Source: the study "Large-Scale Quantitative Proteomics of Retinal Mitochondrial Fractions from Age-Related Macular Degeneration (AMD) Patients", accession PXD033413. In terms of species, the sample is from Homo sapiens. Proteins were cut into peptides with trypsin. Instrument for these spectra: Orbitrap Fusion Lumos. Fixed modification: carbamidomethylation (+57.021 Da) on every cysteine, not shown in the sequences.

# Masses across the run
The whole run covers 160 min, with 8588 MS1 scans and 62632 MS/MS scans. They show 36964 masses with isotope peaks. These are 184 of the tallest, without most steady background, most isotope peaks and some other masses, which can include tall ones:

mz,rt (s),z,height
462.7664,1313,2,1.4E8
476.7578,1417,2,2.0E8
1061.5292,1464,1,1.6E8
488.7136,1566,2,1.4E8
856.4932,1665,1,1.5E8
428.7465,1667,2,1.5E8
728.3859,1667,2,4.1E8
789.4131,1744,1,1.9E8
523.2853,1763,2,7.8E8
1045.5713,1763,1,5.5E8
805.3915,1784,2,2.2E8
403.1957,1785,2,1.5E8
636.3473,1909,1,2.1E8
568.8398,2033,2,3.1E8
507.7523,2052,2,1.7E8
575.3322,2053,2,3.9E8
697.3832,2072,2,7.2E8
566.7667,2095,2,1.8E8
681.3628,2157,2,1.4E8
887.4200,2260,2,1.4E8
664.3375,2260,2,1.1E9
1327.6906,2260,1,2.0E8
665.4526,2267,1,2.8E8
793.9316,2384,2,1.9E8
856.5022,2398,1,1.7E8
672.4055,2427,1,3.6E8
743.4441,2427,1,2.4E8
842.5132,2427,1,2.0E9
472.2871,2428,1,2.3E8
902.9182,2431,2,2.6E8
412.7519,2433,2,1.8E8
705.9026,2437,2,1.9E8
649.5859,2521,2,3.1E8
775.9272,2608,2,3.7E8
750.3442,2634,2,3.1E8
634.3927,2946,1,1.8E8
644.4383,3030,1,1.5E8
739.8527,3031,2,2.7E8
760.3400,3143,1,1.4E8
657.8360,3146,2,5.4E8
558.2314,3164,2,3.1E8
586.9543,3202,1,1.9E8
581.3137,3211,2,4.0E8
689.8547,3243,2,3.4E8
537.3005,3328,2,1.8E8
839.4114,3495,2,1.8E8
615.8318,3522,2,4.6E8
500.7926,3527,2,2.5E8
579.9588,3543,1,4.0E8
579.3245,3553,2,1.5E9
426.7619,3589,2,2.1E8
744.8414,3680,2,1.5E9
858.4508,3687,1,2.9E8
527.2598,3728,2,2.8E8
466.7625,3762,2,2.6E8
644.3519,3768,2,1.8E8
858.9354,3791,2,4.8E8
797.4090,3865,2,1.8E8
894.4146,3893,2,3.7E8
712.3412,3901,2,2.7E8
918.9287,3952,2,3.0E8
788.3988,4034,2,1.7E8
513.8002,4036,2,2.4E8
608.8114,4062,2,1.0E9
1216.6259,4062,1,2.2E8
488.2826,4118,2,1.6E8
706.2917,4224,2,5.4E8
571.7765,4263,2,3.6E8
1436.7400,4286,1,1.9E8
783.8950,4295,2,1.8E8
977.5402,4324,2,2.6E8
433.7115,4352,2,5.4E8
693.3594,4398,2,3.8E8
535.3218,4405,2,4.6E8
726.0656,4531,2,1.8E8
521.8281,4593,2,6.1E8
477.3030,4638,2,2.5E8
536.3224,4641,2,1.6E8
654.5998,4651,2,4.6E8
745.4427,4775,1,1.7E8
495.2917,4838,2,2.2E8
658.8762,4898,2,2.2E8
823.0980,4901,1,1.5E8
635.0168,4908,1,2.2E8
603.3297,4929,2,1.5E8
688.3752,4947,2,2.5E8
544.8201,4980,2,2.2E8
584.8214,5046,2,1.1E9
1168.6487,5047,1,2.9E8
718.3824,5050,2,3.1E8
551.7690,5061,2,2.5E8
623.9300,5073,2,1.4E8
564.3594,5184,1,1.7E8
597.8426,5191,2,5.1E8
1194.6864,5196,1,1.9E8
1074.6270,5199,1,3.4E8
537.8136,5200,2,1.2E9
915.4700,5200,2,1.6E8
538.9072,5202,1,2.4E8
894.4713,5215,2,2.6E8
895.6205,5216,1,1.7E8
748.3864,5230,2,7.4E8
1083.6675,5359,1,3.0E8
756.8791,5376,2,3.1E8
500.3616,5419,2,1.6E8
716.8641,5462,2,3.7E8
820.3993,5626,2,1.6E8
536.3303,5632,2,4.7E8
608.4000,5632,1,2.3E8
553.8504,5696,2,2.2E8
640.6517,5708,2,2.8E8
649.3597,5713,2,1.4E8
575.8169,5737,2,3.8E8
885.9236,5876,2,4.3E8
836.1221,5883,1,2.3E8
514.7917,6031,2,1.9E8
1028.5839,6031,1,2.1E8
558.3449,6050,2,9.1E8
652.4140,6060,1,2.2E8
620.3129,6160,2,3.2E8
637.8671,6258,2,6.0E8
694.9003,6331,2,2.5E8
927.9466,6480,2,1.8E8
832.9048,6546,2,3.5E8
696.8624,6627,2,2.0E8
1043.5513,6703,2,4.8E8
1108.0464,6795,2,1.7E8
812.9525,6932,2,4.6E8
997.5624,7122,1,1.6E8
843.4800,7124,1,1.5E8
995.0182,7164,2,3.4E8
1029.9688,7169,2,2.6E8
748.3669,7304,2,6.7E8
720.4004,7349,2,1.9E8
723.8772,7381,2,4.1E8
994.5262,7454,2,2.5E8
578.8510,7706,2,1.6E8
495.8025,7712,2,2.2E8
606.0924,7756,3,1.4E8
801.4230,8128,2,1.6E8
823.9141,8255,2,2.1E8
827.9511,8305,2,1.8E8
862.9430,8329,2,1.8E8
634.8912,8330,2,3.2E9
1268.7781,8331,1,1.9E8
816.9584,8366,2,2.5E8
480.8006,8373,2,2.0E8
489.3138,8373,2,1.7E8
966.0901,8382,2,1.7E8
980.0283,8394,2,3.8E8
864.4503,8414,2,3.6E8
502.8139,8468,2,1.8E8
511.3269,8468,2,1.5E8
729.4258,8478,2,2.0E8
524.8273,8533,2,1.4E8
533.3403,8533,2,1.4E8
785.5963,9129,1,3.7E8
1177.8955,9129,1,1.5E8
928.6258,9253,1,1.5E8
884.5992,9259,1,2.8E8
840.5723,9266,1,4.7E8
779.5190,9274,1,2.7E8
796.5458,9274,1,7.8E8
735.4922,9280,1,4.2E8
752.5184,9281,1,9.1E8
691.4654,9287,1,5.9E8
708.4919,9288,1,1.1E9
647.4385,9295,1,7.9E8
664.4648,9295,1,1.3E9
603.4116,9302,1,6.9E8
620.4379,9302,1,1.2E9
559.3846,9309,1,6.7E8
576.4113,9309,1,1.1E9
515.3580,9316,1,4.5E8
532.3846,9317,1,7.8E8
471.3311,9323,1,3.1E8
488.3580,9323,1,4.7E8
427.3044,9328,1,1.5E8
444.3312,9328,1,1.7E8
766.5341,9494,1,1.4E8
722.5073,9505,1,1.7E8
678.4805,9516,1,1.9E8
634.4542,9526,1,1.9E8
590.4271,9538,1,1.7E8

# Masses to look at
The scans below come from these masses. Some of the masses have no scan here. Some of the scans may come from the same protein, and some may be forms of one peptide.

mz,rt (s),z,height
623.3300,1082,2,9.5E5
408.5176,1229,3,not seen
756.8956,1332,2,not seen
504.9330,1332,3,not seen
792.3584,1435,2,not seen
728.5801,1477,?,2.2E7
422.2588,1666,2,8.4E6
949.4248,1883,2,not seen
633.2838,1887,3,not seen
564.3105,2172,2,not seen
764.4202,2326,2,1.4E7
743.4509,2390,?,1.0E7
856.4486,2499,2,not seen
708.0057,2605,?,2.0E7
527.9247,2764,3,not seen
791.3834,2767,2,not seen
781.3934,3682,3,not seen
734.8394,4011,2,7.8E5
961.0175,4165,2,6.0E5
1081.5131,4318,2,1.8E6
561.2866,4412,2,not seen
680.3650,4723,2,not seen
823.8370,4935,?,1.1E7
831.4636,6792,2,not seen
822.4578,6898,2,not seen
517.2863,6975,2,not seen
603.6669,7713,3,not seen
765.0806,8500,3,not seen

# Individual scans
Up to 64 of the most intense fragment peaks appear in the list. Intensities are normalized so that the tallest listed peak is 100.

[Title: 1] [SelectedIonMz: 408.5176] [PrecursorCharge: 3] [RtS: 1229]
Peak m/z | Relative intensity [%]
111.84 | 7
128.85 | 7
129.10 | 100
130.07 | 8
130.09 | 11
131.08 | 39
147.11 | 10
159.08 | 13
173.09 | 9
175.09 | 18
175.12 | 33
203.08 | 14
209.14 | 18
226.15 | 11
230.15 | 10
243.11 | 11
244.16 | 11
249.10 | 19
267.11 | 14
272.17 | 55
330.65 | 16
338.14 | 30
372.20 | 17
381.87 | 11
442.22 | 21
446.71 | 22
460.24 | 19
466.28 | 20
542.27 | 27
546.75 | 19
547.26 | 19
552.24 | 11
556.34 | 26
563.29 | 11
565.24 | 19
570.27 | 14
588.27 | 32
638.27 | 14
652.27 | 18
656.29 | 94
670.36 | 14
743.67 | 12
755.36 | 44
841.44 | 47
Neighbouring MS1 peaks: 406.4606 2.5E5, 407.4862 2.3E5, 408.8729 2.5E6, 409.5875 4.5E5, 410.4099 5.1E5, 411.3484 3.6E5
Annotated peaks: [(656.29, "y5+"), (272.17, "y2+"), (755.36, "y6+"), (175.12, "y1+"), (338.14, "internal AEH"), (446.71, "y7++"), (547.26, "y9++ 13C"), (546.75, "y9++"), (175.09, "a2+"), (203.08, "b2+"), (552.24, "y4-NH3+")]
Best hit: MAEHVSCHPR (prob. 99%)

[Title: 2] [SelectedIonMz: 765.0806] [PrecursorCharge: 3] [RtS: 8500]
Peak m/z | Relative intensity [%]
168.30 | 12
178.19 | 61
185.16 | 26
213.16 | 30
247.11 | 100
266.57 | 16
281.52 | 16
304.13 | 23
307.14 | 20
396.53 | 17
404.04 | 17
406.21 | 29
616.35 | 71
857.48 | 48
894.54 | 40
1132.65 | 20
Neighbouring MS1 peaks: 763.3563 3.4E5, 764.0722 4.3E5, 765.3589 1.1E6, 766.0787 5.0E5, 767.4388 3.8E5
Annotated peaks: [(616.35, "y5+"), (857.48, "y8+"), (213.16, "b2+"), (406.21, "y3+"), (185.16, "a2+"), (307.14, "y2+")]
Best hit: VLVDVATFPVYTMGAIPIVCK (prob. 90%)

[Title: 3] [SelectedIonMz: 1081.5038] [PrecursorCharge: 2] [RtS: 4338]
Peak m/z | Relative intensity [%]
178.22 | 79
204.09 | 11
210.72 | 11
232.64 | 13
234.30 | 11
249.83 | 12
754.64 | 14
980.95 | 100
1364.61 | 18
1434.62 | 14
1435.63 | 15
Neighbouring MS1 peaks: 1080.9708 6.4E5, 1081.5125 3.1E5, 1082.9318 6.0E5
Annotated peaks: [(1364.61, "b12+"), (1435.63, "y13+")]
Best hit: VWTGPWAPHMNSVHMNQLG (prob. 60%)

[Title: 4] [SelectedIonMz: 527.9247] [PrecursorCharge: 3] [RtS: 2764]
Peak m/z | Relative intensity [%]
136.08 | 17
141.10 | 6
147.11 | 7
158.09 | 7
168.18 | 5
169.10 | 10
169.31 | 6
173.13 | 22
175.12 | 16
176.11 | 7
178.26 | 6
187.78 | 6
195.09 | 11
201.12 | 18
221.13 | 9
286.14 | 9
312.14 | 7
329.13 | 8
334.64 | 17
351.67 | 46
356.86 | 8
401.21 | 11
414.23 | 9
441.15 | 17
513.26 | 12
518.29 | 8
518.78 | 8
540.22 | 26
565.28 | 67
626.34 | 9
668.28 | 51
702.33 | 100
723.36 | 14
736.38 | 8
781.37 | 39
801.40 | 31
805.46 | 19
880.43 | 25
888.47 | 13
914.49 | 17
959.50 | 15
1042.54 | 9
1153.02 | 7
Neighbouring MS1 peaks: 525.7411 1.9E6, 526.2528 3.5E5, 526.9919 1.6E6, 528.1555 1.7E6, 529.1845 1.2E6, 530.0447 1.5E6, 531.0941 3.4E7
Annotated peaks: [(702.33, "y6+"), (565.28, "y5+"), (668.28, "b6+"), (351.67, "y6++"), (781.37, "b7+"), (801.40, "y7+"), (540.22, "b5+"), (880.43, "b8+"), (334.64, "b6++"), (441.15, "b4+"), (914.49, "y8+"), (175.12, "y1+"), (513.26, "y9-NH3++"), (195.09, "b2+"), (1042.54, "y9+"), (158.09, "y1-NH3+")]
Best hit: HGDMVQLVHGMTTR (prob. 99%)

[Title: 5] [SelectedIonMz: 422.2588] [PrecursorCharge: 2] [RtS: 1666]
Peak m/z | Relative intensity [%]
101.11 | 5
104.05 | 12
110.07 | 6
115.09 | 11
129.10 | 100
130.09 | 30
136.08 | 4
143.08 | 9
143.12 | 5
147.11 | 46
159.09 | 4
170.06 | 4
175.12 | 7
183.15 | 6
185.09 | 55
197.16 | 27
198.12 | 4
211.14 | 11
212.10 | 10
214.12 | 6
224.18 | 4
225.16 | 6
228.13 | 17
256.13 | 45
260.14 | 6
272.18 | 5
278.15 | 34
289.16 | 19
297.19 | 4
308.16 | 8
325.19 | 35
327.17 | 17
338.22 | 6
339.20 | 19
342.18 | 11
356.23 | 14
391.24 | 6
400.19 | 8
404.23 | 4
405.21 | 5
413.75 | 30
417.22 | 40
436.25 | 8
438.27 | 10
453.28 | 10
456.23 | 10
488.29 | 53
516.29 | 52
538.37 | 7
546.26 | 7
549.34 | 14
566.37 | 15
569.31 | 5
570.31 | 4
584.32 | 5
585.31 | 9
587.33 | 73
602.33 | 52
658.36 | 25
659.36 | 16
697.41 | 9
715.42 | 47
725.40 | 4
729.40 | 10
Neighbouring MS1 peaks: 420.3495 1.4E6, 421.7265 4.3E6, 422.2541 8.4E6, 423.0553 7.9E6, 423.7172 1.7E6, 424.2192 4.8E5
Annotated peaks: [(129.10, "y1-H2O+"), (488.29, "y4+"), (602.33, "y6+"), (147.11, "y1+"), (325.19, "internal GGPL"), (278.15, "y2+"), (130.09, "y1-NH3+"), (413.75, "prec-NH3++"), (339.20, "b4-NH3+"), (566.37, "b6+"), (356.23, "b4+"), (549.34, "b6-NH3+"), (104.05, "M immonium"), (342.18, "internal PLM"), (212.10, "internal GGP"), (453.28, "b5+"), (585.31, "y6-NH3+"), (697.41, "b7+"), (436.25, "b5-NH3+"), (538.37, "a6+"), (260.14, "y2-H2O+"), (225.16, "b2-NH3+"), (391.24, "y3+"), (338.22, "b4-H2O+"), (101.11, "K immonium"), (224.18, "b2-H2O+")]
Best hit: LKGGPLMK (prob. 85%); else KLGGPLMK (prob. 10%)
The order of two neighbouring residues is in doubt.

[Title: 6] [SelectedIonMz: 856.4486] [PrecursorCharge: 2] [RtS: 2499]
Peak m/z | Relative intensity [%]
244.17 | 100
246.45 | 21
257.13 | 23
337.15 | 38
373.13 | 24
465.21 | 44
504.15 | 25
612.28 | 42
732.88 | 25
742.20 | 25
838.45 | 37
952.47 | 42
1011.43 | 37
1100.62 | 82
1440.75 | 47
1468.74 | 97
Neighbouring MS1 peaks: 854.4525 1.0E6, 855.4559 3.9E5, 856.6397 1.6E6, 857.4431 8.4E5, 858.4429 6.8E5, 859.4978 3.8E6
Annotated peaks: [(244.17, "y2+"), (1468.74, "b13+"), (1100.62, "y10+"), (1440.75, "a13+"), (465.21, "b4+"), (952.47, "b8+"), (612.28, "b5+"), (337.15, "b3+"), (257.13, "internal QQ")]
Best hit: (-17.03)-QPQQFPSRPPPPQPK (prob. 90%)

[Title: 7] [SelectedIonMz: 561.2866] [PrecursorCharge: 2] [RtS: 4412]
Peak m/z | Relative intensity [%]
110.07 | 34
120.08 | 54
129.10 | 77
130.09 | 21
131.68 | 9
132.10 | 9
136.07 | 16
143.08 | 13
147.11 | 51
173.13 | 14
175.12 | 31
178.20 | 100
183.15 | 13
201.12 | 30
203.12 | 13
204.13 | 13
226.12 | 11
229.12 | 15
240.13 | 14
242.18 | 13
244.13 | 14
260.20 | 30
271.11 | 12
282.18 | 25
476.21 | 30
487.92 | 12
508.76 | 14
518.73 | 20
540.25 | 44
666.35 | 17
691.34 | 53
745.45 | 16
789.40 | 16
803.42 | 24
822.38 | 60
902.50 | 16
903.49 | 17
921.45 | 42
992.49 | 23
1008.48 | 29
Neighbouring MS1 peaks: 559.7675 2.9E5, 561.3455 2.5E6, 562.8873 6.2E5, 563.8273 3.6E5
Annotated peaks: [(129.10, "y1-H2O+"), (822.38, "y7+"), (691.34, "y6+"), (147.11, "y1+"), (921.45, "y8+"), (260.20, "y2+"), (201.12, "b2+"), (1008.48, "y9+"), (282.18, "b3-H2O+"), (130.09, "y1-NH3+"), (173.13, "a2+"), (242.18, "y2-H2O+")]
Best hit: LSVMGCDVLK (prob. 99%)

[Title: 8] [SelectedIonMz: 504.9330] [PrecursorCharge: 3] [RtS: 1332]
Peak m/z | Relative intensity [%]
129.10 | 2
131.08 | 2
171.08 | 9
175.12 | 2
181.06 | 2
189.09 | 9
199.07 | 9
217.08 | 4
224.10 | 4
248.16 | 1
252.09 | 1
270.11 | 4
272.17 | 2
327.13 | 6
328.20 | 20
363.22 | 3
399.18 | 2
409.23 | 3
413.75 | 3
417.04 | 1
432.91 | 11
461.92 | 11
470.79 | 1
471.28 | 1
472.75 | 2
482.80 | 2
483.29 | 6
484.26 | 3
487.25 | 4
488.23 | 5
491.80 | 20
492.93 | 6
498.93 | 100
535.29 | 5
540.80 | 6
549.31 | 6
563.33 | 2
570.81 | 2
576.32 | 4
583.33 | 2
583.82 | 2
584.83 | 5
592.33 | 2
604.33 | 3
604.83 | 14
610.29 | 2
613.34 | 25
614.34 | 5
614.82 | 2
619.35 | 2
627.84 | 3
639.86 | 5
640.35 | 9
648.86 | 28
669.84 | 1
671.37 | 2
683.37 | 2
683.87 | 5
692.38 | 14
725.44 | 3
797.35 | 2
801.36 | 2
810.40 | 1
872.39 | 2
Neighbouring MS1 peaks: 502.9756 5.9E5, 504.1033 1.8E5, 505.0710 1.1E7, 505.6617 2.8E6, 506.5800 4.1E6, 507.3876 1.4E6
Annotated peaks: [(498.93, "prec-H2O+++"), (648.86, "y12++"), (613.34, "y11++"), (491.80, "y8++"), (692.38, "y13++"), (604.83, "y11-NH3++"), (432.91, "y12+++"), (461.92, "y13+++"), (640.35, "y12-NH3++"), (189.09, "a2+"), (199.07, "b2-H2O+"), (540.80, "y9-NH3++"), (483.29, "y8-NH3++"), (327.13, "b4-H2O+"), (549.31, "y9++"), (584.83, "y10++"), (683.87, "y13-NH3++"), (639.86, "y12-H2O++"), (576.32, "y10-NH3++"), (217.08, "b2+"), (270.11, "b3-H2O+"), (363.22, "y6++"), (604.33, "y11-H2O++"), (725.44, "y6+"), (409.23, "y11+++"), (272.17, "y2+"), (482.80, "y8-H2O++"), (683.37, "y13-H2O++"), (175.12, "y1+"), (669.84, "b13++")]
Best hit: ESAGADTRPTVRPR (prob. 99%)

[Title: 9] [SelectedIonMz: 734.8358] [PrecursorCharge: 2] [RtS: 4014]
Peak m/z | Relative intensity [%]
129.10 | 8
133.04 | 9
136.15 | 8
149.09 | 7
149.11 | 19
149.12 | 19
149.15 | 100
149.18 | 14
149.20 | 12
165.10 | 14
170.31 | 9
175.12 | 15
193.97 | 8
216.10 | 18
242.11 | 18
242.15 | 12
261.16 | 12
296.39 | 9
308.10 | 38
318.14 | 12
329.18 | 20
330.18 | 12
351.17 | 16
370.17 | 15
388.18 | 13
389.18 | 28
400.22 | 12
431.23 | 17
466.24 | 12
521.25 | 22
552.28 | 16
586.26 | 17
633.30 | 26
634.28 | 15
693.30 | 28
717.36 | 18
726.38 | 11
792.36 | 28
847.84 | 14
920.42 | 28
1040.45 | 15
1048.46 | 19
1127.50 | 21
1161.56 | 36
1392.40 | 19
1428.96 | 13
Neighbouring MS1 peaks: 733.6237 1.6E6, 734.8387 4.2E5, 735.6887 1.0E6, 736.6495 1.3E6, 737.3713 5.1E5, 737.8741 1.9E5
Annotated peaks: [(308.10, "b2+"), (1161.56, "y10+"), (693.30, "y6+"), (792.36, "y7+"), (920.42, "y8+"), (521.25, "y4+"), (175.12, "y1+"), (133.04, "C(cam) immonium")]
Best hit: FCIQQVGDMTNR (prob. 99%)

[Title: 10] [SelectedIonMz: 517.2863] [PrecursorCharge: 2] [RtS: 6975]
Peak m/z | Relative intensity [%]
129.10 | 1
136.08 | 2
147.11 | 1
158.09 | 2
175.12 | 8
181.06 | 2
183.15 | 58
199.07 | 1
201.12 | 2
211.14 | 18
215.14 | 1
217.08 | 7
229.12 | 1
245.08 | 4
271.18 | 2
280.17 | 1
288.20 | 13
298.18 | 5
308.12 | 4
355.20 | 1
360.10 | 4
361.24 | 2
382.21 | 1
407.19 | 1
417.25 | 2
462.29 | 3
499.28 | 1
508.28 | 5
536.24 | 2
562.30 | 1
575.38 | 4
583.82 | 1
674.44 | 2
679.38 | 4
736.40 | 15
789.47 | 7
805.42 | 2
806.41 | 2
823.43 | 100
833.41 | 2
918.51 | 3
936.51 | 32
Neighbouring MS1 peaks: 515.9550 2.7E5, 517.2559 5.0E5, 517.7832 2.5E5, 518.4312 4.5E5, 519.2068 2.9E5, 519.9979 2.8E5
Annotated peaks: [(823.43, "y7+"), (183.15, "a2+"), (936.51, "y8+"), (211.14, "b2+"), (736.40, "y6+"), (288.20, "y2+"), (175.12, "y1+"), (508.28, "prec-H2O++"), (298.18, "b3+"), (679.38, "y5+"), (308.12, "internal SGY"), (918.51, "y8-H2O+"), (271.18, "y2-NH3+"), (136.08, "Y immonium"), (805.42, "y7-H2O+"), (417.25, "y3+"), (158.09, "y1-NH3+"), (201.12, "internal LS"), (407.19, "internal SGYV"), (355.20, "b4+"), (280.17, "b3-H2O+"), (229.12, "internal VE")]
Best hit: PLSGYVELR (prob. 99%)

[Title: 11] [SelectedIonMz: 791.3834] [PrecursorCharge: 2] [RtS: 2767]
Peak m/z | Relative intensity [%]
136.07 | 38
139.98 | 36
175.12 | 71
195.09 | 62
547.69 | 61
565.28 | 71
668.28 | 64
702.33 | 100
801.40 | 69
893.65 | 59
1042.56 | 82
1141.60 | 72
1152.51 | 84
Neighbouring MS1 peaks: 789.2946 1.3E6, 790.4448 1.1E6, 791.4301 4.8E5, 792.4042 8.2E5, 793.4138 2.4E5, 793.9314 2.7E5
The same neutral mass as scan 4, at another charge and at about the same time. Shared peaks include scan 4's b2+, b6+, y1+, y5+, y6+ and y7+.
Annotated peaks: [(702.33, "y6+"), (1042.56, "y9+"), (1141.60, "y10+"), (175.12, "y1+"), (565.28, "y5+"), (801.40, "y7+"), (668.28, "b6+"), (195.09, "b2+")]
Best hit: HGDMVQLVHGMTTR (prob. 99%)

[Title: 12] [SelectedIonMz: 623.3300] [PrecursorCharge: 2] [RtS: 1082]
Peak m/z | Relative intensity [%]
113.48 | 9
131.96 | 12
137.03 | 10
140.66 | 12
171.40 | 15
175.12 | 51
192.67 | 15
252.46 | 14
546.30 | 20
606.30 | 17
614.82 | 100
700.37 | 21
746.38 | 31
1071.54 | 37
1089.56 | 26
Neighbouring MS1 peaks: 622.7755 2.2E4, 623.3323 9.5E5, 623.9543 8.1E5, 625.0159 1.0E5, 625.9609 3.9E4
Annotated peaks: [(614.82, "prec-NH3++"), (175.12, "y1+"), (1071.54, "b9+"), (746.38, "y6+"), (1089.56, "y9+"), (700.37, "b6+"), (546.30, "y4+")]
Best hit: RITEAEKNER (prob. 90%)

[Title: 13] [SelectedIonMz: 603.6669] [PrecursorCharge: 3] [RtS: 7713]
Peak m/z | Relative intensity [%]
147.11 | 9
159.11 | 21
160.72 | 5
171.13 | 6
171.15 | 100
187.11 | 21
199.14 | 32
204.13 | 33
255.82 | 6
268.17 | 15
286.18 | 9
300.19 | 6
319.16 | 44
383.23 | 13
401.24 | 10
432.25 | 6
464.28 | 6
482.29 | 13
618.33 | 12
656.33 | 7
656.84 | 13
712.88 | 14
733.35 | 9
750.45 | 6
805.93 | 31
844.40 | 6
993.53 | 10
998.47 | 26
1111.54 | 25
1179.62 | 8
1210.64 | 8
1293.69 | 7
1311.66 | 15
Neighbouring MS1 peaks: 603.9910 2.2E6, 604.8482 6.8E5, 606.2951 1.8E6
Annotated peaks: none
Best hit: no confident match

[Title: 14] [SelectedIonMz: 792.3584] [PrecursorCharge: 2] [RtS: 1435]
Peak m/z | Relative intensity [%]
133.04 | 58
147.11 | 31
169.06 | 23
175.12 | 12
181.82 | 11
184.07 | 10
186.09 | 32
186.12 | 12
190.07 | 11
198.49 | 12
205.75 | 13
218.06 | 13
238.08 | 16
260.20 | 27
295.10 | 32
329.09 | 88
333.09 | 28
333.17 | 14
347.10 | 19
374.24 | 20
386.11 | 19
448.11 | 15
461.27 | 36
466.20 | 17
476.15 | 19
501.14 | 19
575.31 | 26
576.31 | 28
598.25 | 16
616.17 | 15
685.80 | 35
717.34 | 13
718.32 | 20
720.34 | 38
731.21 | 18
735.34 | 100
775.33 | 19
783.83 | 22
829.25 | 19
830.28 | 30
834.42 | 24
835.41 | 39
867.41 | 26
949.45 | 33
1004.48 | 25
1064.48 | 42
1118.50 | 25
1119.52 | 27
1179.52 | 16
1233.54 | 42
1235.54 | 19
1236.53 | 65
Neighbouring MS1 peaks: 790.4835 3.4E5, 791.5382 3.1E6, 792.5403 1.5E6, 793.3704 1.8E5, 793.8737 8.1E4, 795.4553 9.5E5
Annotated peaks: [(735.34, "y12++"), (133.04, "C(cam) immonium"), (1233.54, "y10+"), (720.34, "y6+"), (685.80, "y11++"), (867.41, "y7+"), (1004.48, "y8+"), (1118.50, "y9+"), (466.20, "b4+"), (333.17, "b3-H2O+"), (175.12, "y1+"), (186.12, "a2+")]
Best hit: NVHDNHFCAVNTR (prob. 99%)
Likely also present: EGCGDDNVCNSNLK/2 at m/z 791.32, with y1+ 147.11, y2+ 260.20, b3+ 347.10, y3+ 374.24, y4+ 461.27, y5+ 575.31, y7+ 834.42

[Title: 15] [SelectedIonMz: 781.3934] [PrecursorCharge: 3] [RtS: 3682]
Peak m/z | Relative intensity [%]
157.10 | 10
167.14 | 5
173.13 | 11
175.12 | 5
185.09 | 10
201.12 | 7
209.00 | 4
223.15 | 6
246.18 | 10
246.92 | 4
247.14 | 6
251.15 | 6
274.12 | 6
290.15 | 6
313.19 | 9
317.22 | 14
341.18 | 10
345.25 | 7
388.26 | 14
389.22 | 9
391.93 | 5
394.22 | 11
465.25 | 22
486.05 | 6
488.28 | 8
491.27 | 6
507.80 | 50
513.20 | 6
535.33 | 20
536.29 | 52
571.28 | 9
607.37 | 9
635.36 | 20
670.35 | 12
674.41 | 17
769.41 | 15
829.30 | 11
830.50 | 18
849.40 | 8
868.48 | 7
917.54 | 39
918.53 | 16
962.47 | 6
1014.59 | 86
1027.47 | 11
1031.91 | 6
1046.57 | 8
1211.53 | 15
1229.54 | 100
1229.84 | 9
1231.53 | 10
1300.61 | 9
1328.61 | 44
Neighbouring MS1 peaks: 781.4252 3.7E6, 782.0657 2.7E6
Annotated peaks: [(1229.54, "b12+"), (1014.59, "y10+"), (507.80, "y10++"), (1328.61, "b13+"), (917.54, "y9+"), (830.50, "y8+"), (674.41, "y6+"), (1211.53, "b12-H2O+"), (173.13, "y3++"), (1027.47, "b10+"), (157.10, "internal GV"), (246.18, "y2+"), (185.09, "internal PS"), (571.28, "internal PSGVTE"), (1300.61, "a13+"), (201.12, "b2+"), (345.25, "y3+"), (962.47, "y19-H2O++")]
Best hit: VTTVASHTS(+27.99)DSDVPSGVTEVVVK (prob. 10%); else VTTVAS(+27.99)HTSDSDVPSGVTEVVVK (prob. 10%); else VTT(+27.99)VASHTSDSDVPSGVTEVVVK (prob. 5%); else VTTVASHT(+27.99)SDSDVPSGVTEVVVK (prob. 5%)
The peaks do not settle the modification site.

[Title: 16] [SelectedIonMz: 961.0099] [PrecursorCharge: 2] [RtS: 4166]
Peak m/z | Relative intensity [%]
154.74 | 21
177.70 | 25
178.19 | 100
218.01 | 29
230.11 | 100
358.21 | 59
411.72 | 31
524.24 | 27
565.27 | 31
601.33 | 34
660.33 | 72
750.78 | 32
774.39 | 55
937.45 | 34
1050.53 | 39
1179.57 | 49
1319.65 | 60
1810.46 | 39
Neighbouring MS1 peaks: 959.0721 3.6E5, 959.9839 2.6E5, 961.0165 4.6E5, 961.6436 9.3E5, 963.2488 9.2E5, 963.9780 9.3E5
Annotated peaks: [(230.11, "y2+"), (660.33, "b12-H2O++"), (1319.65, "b12-H2O+"), (358.21, "y3+"), (774.39, "b7+"), (1179.57, "b10+"), (1050.53, "b9+"), (937.45, "b8+"), (524.24, "b5+")]
Best hit: ALSDHHIYLEGTLLKPN (prob. 90%)

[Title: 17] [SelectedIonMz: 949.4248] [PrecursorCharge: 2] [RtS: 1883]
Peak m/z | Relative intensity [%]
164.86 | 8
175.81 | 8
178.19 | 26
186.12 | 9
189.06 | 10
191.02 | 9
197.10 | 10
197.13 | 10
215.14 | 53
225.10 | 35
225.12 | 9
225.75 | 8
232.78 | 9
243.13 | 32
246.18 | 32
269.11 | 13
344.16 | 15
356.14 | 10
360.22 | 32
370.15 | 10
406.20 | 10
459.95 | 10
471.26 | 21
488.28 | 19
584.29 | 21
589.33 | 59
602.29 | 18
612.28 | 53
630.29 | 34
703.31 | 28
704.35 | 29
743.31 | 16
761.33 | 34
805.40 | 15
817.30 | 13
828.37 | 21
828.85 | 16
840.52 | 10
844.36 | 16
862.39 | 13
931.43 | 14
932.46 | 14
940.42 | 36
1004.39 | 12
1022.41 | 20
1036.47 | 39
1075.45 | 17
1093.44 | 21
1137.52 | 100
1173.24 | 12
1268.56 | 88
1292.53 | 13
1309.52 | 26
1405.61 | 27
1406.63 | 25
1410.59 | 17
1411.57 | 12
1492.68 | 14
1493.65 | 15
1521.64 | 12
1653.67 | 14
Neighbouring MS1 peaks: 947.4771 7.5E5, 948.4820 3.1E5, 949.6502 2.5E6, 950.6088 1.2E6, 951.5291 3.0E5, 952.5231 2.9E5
Annotated peaks: [(1137.52, "y10+"), (1268.56, "y11+"), (589.33, "y5+"), (215.14, "a2+"), (612.28, "b5-H2O+"), (1036.47, "y9+"), (940.42, "prec-H2O++"), (225.10, "internal SH"), (630.29, "b5+"), (761.33, "b6+"), (246.18, "y2+"), (360.22, "y3+"), (243.13, "b2+"), (704.35, "y6+"), (703.31, "y12++"), (1405.61, "y12+"), (1309.52, "b11+"), (471.26, "y4-NH3+"), (1093.44, "b9+"), (828.37, "y14++"), (1022.41, "b8+"), (488.28, "y4+"), (602.29, "a5+"), (1075.45, "b9-H2O+"), (844.36, "b7-H2O+"), (743.31, "b6-H2O+"), (344.16, "internal TQN"), (805.40, "y7+"), (269.11, "internal HM"), (1004.39, "b8-H2O+"), (356.14, "internal SHM"), (197.10, "internal SH-CO"), (406.20, "b3+"), (225.12, "b2-H2O+")]
Best hit: EIYSHMTCATDTQNVK (prob. 99%)

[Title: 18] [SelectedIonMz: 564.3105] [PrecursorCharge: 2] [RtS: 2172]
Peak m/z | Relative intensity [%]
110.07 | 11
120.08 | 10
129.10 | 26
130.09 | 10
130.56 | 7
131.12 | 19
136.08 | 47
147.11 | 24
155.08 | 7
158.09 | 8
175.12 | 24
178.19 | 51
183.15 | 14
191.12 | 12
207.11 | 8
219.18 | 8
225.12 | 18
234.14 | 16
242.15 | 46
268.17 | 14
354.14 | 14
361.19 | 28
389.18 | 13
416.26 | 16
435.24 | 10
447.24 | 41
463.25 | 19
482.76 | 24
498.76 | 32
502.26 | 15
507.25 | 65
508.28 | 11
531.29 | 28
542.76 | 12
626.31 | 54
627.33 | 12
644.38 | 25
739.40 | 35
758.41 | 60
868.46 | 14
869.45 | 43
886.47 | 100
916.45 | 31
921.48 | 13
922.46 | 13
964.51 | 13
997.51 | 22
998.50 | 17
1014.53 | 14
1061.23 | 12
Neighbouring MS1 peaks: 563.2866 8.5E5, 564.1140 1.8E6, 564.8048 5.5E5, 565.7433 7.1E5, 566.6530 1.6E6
Annotated peaks: [(886.47, "y7+"), (758.41, "y6+"), (242.15, "b2+"), (869.45, "y7-NH3+"), (498.76, "y8-H2O++"), (531.29, "y4+"), (644.38, "y5+"), (175.12, "y1+"), (997.51, "y8-NH3+"), (225.12, "b2-NH3+"), (416.26, "y3+"), (868.46, "y7-H2O+"), (1014.53, "y8+"), (158.09, "y1-NH3+")]
Best hit: IQQNLDQLR (prob. 99%)

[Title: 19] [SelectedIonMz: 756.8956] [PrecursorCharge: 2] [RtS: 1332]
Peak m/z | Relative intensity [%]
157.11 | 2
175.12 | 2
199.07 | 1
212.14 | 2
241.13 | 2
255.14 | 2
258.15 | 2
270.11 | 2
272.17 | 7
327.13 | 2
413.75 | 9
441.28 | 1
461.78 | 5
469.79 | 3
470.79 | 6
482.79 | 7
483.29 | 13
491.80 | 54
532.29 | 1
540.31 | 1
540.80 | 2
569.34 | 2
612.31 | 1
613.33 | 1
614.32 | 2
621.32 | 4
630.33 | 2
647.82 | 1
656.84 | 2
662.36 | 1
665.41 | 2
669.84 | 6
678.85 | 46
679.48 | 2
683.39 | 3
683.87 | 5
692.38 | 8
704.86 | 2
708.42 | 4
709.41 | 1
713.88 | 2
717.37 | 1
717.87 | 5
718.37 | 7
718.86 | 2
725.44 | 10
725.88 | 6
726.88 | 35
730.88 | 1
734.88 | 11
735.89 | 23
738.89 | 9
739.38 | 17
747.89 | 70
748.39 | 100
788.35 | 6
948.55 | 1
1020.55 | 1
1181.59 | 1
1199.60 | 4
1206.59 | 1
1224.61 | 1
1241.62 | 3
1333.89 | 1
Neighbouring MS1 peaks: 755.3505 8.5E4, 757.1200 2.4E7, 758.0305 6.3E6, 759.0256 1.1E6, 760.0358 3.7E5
The same neutral mass as scan 8, in a different charge state and at about the same time. Recurring here: that scan's b13++, y1+, y2+, y6+, y8++ and y13++.
Annotated peaks: [(748.39, "prec-NH3++"), (747.89, "prec-H2O++"), (491.80, "y8++"), (483.29, "y8-NH3++"), (725.44, "y6+"), (692.38, "y13++"), (272.17, "y2+"), (482.79, "y8-H2O++"), (669.84, "b13++"), (788.35, "b8+"), (683.87, "y13-NH3++"), (708.42, "y6-NH3+"), (621.32, "b12++"), (1241.62, "b12+"), (175.12, "y1+"), (258.15, "internal TR"), (255.14, "y2-NH3+"), (540.80, "y9-NH3++"), (270.11, "b3-H2O+"), (157.11, "y1-H2O+"), (327.13, "b4-H2O+"), (612.31, "b12-H2O++"), (199.07, "b2-H2O+"), (441.28, "y7++")]
Best hit: ESAGADTRPTVRPR (prob. 99%)

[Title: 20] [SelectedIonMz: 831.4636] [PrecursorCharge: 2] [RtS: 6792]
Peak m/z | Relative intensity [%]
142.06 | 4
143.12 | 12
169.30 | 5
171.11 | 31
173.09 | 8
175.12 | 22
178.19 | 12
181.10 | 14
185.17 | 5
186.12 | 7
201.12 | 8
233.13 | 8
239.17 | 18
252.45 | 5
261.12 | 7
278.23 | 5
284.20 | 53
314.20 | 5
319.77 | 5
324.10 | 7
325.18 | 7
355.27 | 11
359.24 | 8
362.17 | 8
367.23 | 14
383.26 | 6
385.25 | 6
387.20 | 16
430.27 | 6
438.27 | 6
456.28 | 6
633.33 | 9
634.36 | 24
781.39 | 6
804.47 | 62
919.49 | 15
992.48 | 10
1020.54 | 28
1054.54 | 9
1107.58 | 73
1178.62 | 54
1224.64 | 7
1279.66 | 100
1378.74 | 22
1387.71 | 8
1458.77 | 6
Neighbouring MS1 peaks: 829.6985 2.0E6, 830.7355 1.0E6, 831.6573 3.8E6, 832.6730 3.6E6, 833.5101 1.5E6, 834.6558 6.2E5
Annotated peaks: [(1279.66, "y13+"), (1107.58, "y11+"), (804.47, "y8+"), (1178.62, "y12+"), (284.20, "b3+"), (171.11, "b2+"), (1020.54, "y10+"), (634.36, "y6+"), (175.12, "y1+"), (1378.74, "y14+"), (919.49, "y9+"), (143.12, "a2+"), (355.27, "a4+"), (173.09, "internal TA"), (359.24, "y3+"), (201.12, "internal VT"), (430.27, "y4+"), (383.26, "b4+")]
Best hit: VALVTASTDGIGFAIAR (prob. 99%)
Likely also present: YCGKPYTYAYGLGLNHFVPDR/3 at m/z 831.07, with b2+ 324.10, y3+ 387.20, y9+ 1054.54, y11+ 1224.64, y12+ 1387.71

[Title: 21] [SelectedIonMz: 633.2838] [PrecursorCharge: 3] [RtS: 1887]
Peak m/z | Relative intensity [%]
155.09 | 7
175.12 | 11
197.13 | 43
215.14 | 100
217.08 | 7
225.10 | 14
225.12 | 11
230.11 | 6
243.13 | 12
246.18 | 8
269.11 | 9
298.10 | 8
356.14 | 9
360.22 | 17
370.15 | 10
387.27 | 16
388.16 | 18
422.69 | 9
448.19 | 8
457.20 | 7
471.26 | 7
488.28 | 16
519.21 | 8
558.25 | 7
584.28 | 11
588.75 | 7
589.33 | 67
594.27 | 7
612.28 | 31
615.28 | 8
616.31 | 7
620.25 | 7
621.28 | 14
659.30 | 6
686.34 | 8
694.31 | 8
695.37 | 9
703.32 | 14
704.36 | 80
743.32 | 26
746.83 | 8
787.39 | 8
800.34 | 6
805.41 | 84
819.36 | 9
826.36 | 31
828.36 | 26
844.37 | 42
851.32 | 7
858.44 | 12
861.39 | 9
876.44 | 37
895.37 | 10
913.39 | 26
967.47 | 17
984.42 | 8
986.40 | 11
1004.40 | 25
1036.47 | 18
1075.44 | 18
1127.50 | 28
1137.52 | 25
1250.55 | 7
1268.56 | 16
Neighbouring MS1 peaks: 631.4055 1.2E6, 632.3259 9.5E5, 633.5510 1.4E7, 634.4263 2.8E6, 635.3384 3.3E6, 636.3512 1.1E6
The same neutral mass as scan 17, at another charge and at about the same time. Shared peaks include scan 17's y5+, y6+, y7+, y9+, y10+, y11+, y12++ and y14++.
Annotated peaks: [(215.14, "a2+"), (805.41, "y7+"), (704.36, "y6+"), (589.33, "y5+"), (844.37, "b7-H2O+"), (876.44, "y8+"), (612.28, "b5-H2O+"), (828.36, "y14++"), (743.32, "b6-H2O+"), (1004.40, "b8-H2O+"), (1137.52, "y10+"), (388.16, "internal YSH"), (1075.44, "b9-H2O+"), (1036.47, "y9+"), (360.22, "y3+"), (1268.56, "y11+"), (488.28, "y4+"), (703.32, "y12++"), (225.10, "internal SH"), (243.13, "b2+"), (858.44, "y8-H2O+"), (225.12, "b2-H2O+"), (370.15, "internal HMT"), (422.69, "b7-H2O++"), (356.14, "internal SHM"), (819.36, "y14-H2O++"), (269.11, "internal HM"), (787.39, "y7-H2O+"), (246.18, "y2+"), (694.31, "y12-H2O++"), (686.34, "y6-H2O+"), (519.21, "internal YSHM"), (746.83, "y13++"), (471.26, "y4-NH3+"), (217.08, "internal TD"), (588.75, "b10-H2O++"), (1250.55, "y11-H2O+"), (230.11, "internal TQ")]
Best hit: EIYSHMTCATDTQNVK (prob. 99%)

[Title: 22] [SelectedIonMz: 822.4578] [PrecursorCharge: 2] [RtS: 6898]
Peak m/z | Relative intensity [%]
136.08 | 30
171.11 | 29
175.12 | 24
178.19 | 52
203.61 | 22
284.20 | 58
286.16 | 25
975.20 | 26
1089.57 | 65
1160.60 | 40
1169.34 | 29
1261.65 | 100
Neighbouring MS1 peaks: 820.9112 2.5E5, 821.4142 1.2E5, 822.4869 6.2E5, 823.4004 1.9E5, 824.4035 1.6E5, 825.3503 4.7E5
Annotated peaks: [(1261.65, "y13+"), (1089.57, "y11+"), (284.20, "b3+"), (1160.60, "y12+"), (171.11, "b2+"), (175.12, "y1+")]
Best hit: VALVTASTD(-18.01)GIGFAIAR (prob. 25%); else VALVTAST(-18.01)DGIGFAIAR (prob. 10%); else VALVTAS(-18.01)TDGIGFAIAR (prob. 5%)
The peaks do not settle the modification site.

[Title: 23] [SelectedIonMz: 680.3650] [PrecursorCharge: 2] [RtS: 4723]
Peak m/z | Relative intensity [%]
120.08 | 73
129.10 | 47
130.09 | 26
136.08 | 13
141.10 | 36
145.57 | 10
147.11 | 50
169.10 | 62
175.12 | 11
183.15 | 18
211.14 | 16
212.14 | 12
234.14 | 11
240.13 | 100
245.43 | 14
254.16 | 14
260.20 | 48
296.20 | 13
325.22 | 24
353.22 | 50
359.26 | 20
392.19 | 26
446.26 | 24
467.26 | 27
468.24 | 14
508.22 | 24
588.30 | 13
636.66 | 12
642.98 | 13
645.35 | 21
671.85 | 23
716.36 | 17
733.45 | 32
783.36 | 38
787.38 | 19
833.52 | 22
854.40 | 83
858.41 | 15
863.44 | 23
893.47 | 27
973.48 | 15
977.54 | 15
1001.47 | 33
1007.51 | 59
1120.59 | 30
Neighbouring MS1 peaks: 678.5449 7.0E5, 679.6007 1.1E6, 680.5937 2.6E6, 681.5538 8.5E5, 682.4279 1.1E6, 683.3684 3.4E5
Annotated peaks: [(240.13, "b2+"), (120.08, "F immonium"), (1007.51, "y9+"), (353.22, "b3+"), (147.11, "y1+"), (129.10, "y1-H2O+"), (1120.59, "y10+"), (467.26, "b9-H2O++"), (392.19, "y3-NH3+"), (130.09, "y1-NH3+"), (325.22, "a3+"), (671.85, "prec-NH3++"), (468.24, "b4+"), (212.14, "a2+")]
Best hit: (-17.03)-QKIDNIGKAFDK (prob. 50%)

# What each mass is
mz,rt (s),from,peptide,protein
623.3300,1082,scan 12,RITEAEKNER,EZR
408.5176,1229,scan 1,MAEHVSCHPR,LPAR2
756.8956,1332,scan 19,ESAGADTRPTVRPR,NDUFS3
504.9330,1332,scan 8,ESAGADTRPTVRPR,NDUFS3
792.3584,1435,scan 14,NVHDNHFCAVNTR,CORO2B
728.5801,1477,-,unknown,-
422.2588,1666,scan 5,LKGGPLMK,AKAP13
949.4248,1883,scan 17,EIYSHMTCATDTQNVK,GNAT1 (or a close relative)
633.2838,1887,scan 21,EIYSHMTCATDTQNVK,GNAT1 (or a close relative)
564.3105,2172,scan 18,IQQNLDQLR,APOA5
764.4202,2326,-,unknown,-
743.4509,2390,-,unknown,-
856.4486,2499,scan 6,(-17.03)-QPQQFPSRPPPPQPK,ADAM9
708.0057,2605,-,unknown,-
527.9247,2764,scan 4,HGDMVQLVHGMTTR,POMT1
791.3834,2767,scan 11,HGDMVQLVHGMTTR,POMT1
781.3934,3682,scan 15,VTTVASHTS(+27.99)DSDVPSGVTEVVVK (only a guess),"CLU, if the peptide is right"
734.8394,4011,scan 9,FCIQQVGDMTNR,PTPRA
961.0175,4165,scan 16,ALSDHHIYLEGTLLKPN,ALDOA
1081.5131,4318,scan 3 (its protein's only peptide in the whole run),VWTGPWAPHMNSVHMNQLG (uncertain),"ANKRD17, if the peptide is right (rests on one peptide)"
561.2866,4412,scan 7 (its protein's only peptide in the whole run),LSVMGCDVLK,MELTF (rests on one peptide)
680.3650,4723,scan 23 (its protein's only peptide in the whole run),(-17.03)-QKIDNIGKAFDK (uncertain),"FAM186A, if the peptide is right (rests on one peptide)"
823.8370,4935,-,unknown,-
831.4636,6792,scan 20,VALVTASTDGIGFAIAR,DHRS4 (or a close relative)
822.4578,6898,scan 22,VALVTASTD(-18.01)GIGFAIAR (only a guess),"DHRS4 (or a close relative), if the peptide is right"
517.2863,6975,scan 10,PLSGYVELR,NDUFS3
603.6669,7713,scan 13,unknown,-
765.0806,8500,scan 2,VLVDVATFPVYTMGAIPIVCK,ENDOD1

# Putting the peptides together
- Scans 8, 10 and 19: 2 peptides of NADH dehydrogenase [ubiquinone] iron-sulfur protein 3, mitochondrial (NDUFS3, O75489). These scans cover residues 37-50 and 203-211 of its 264 residues.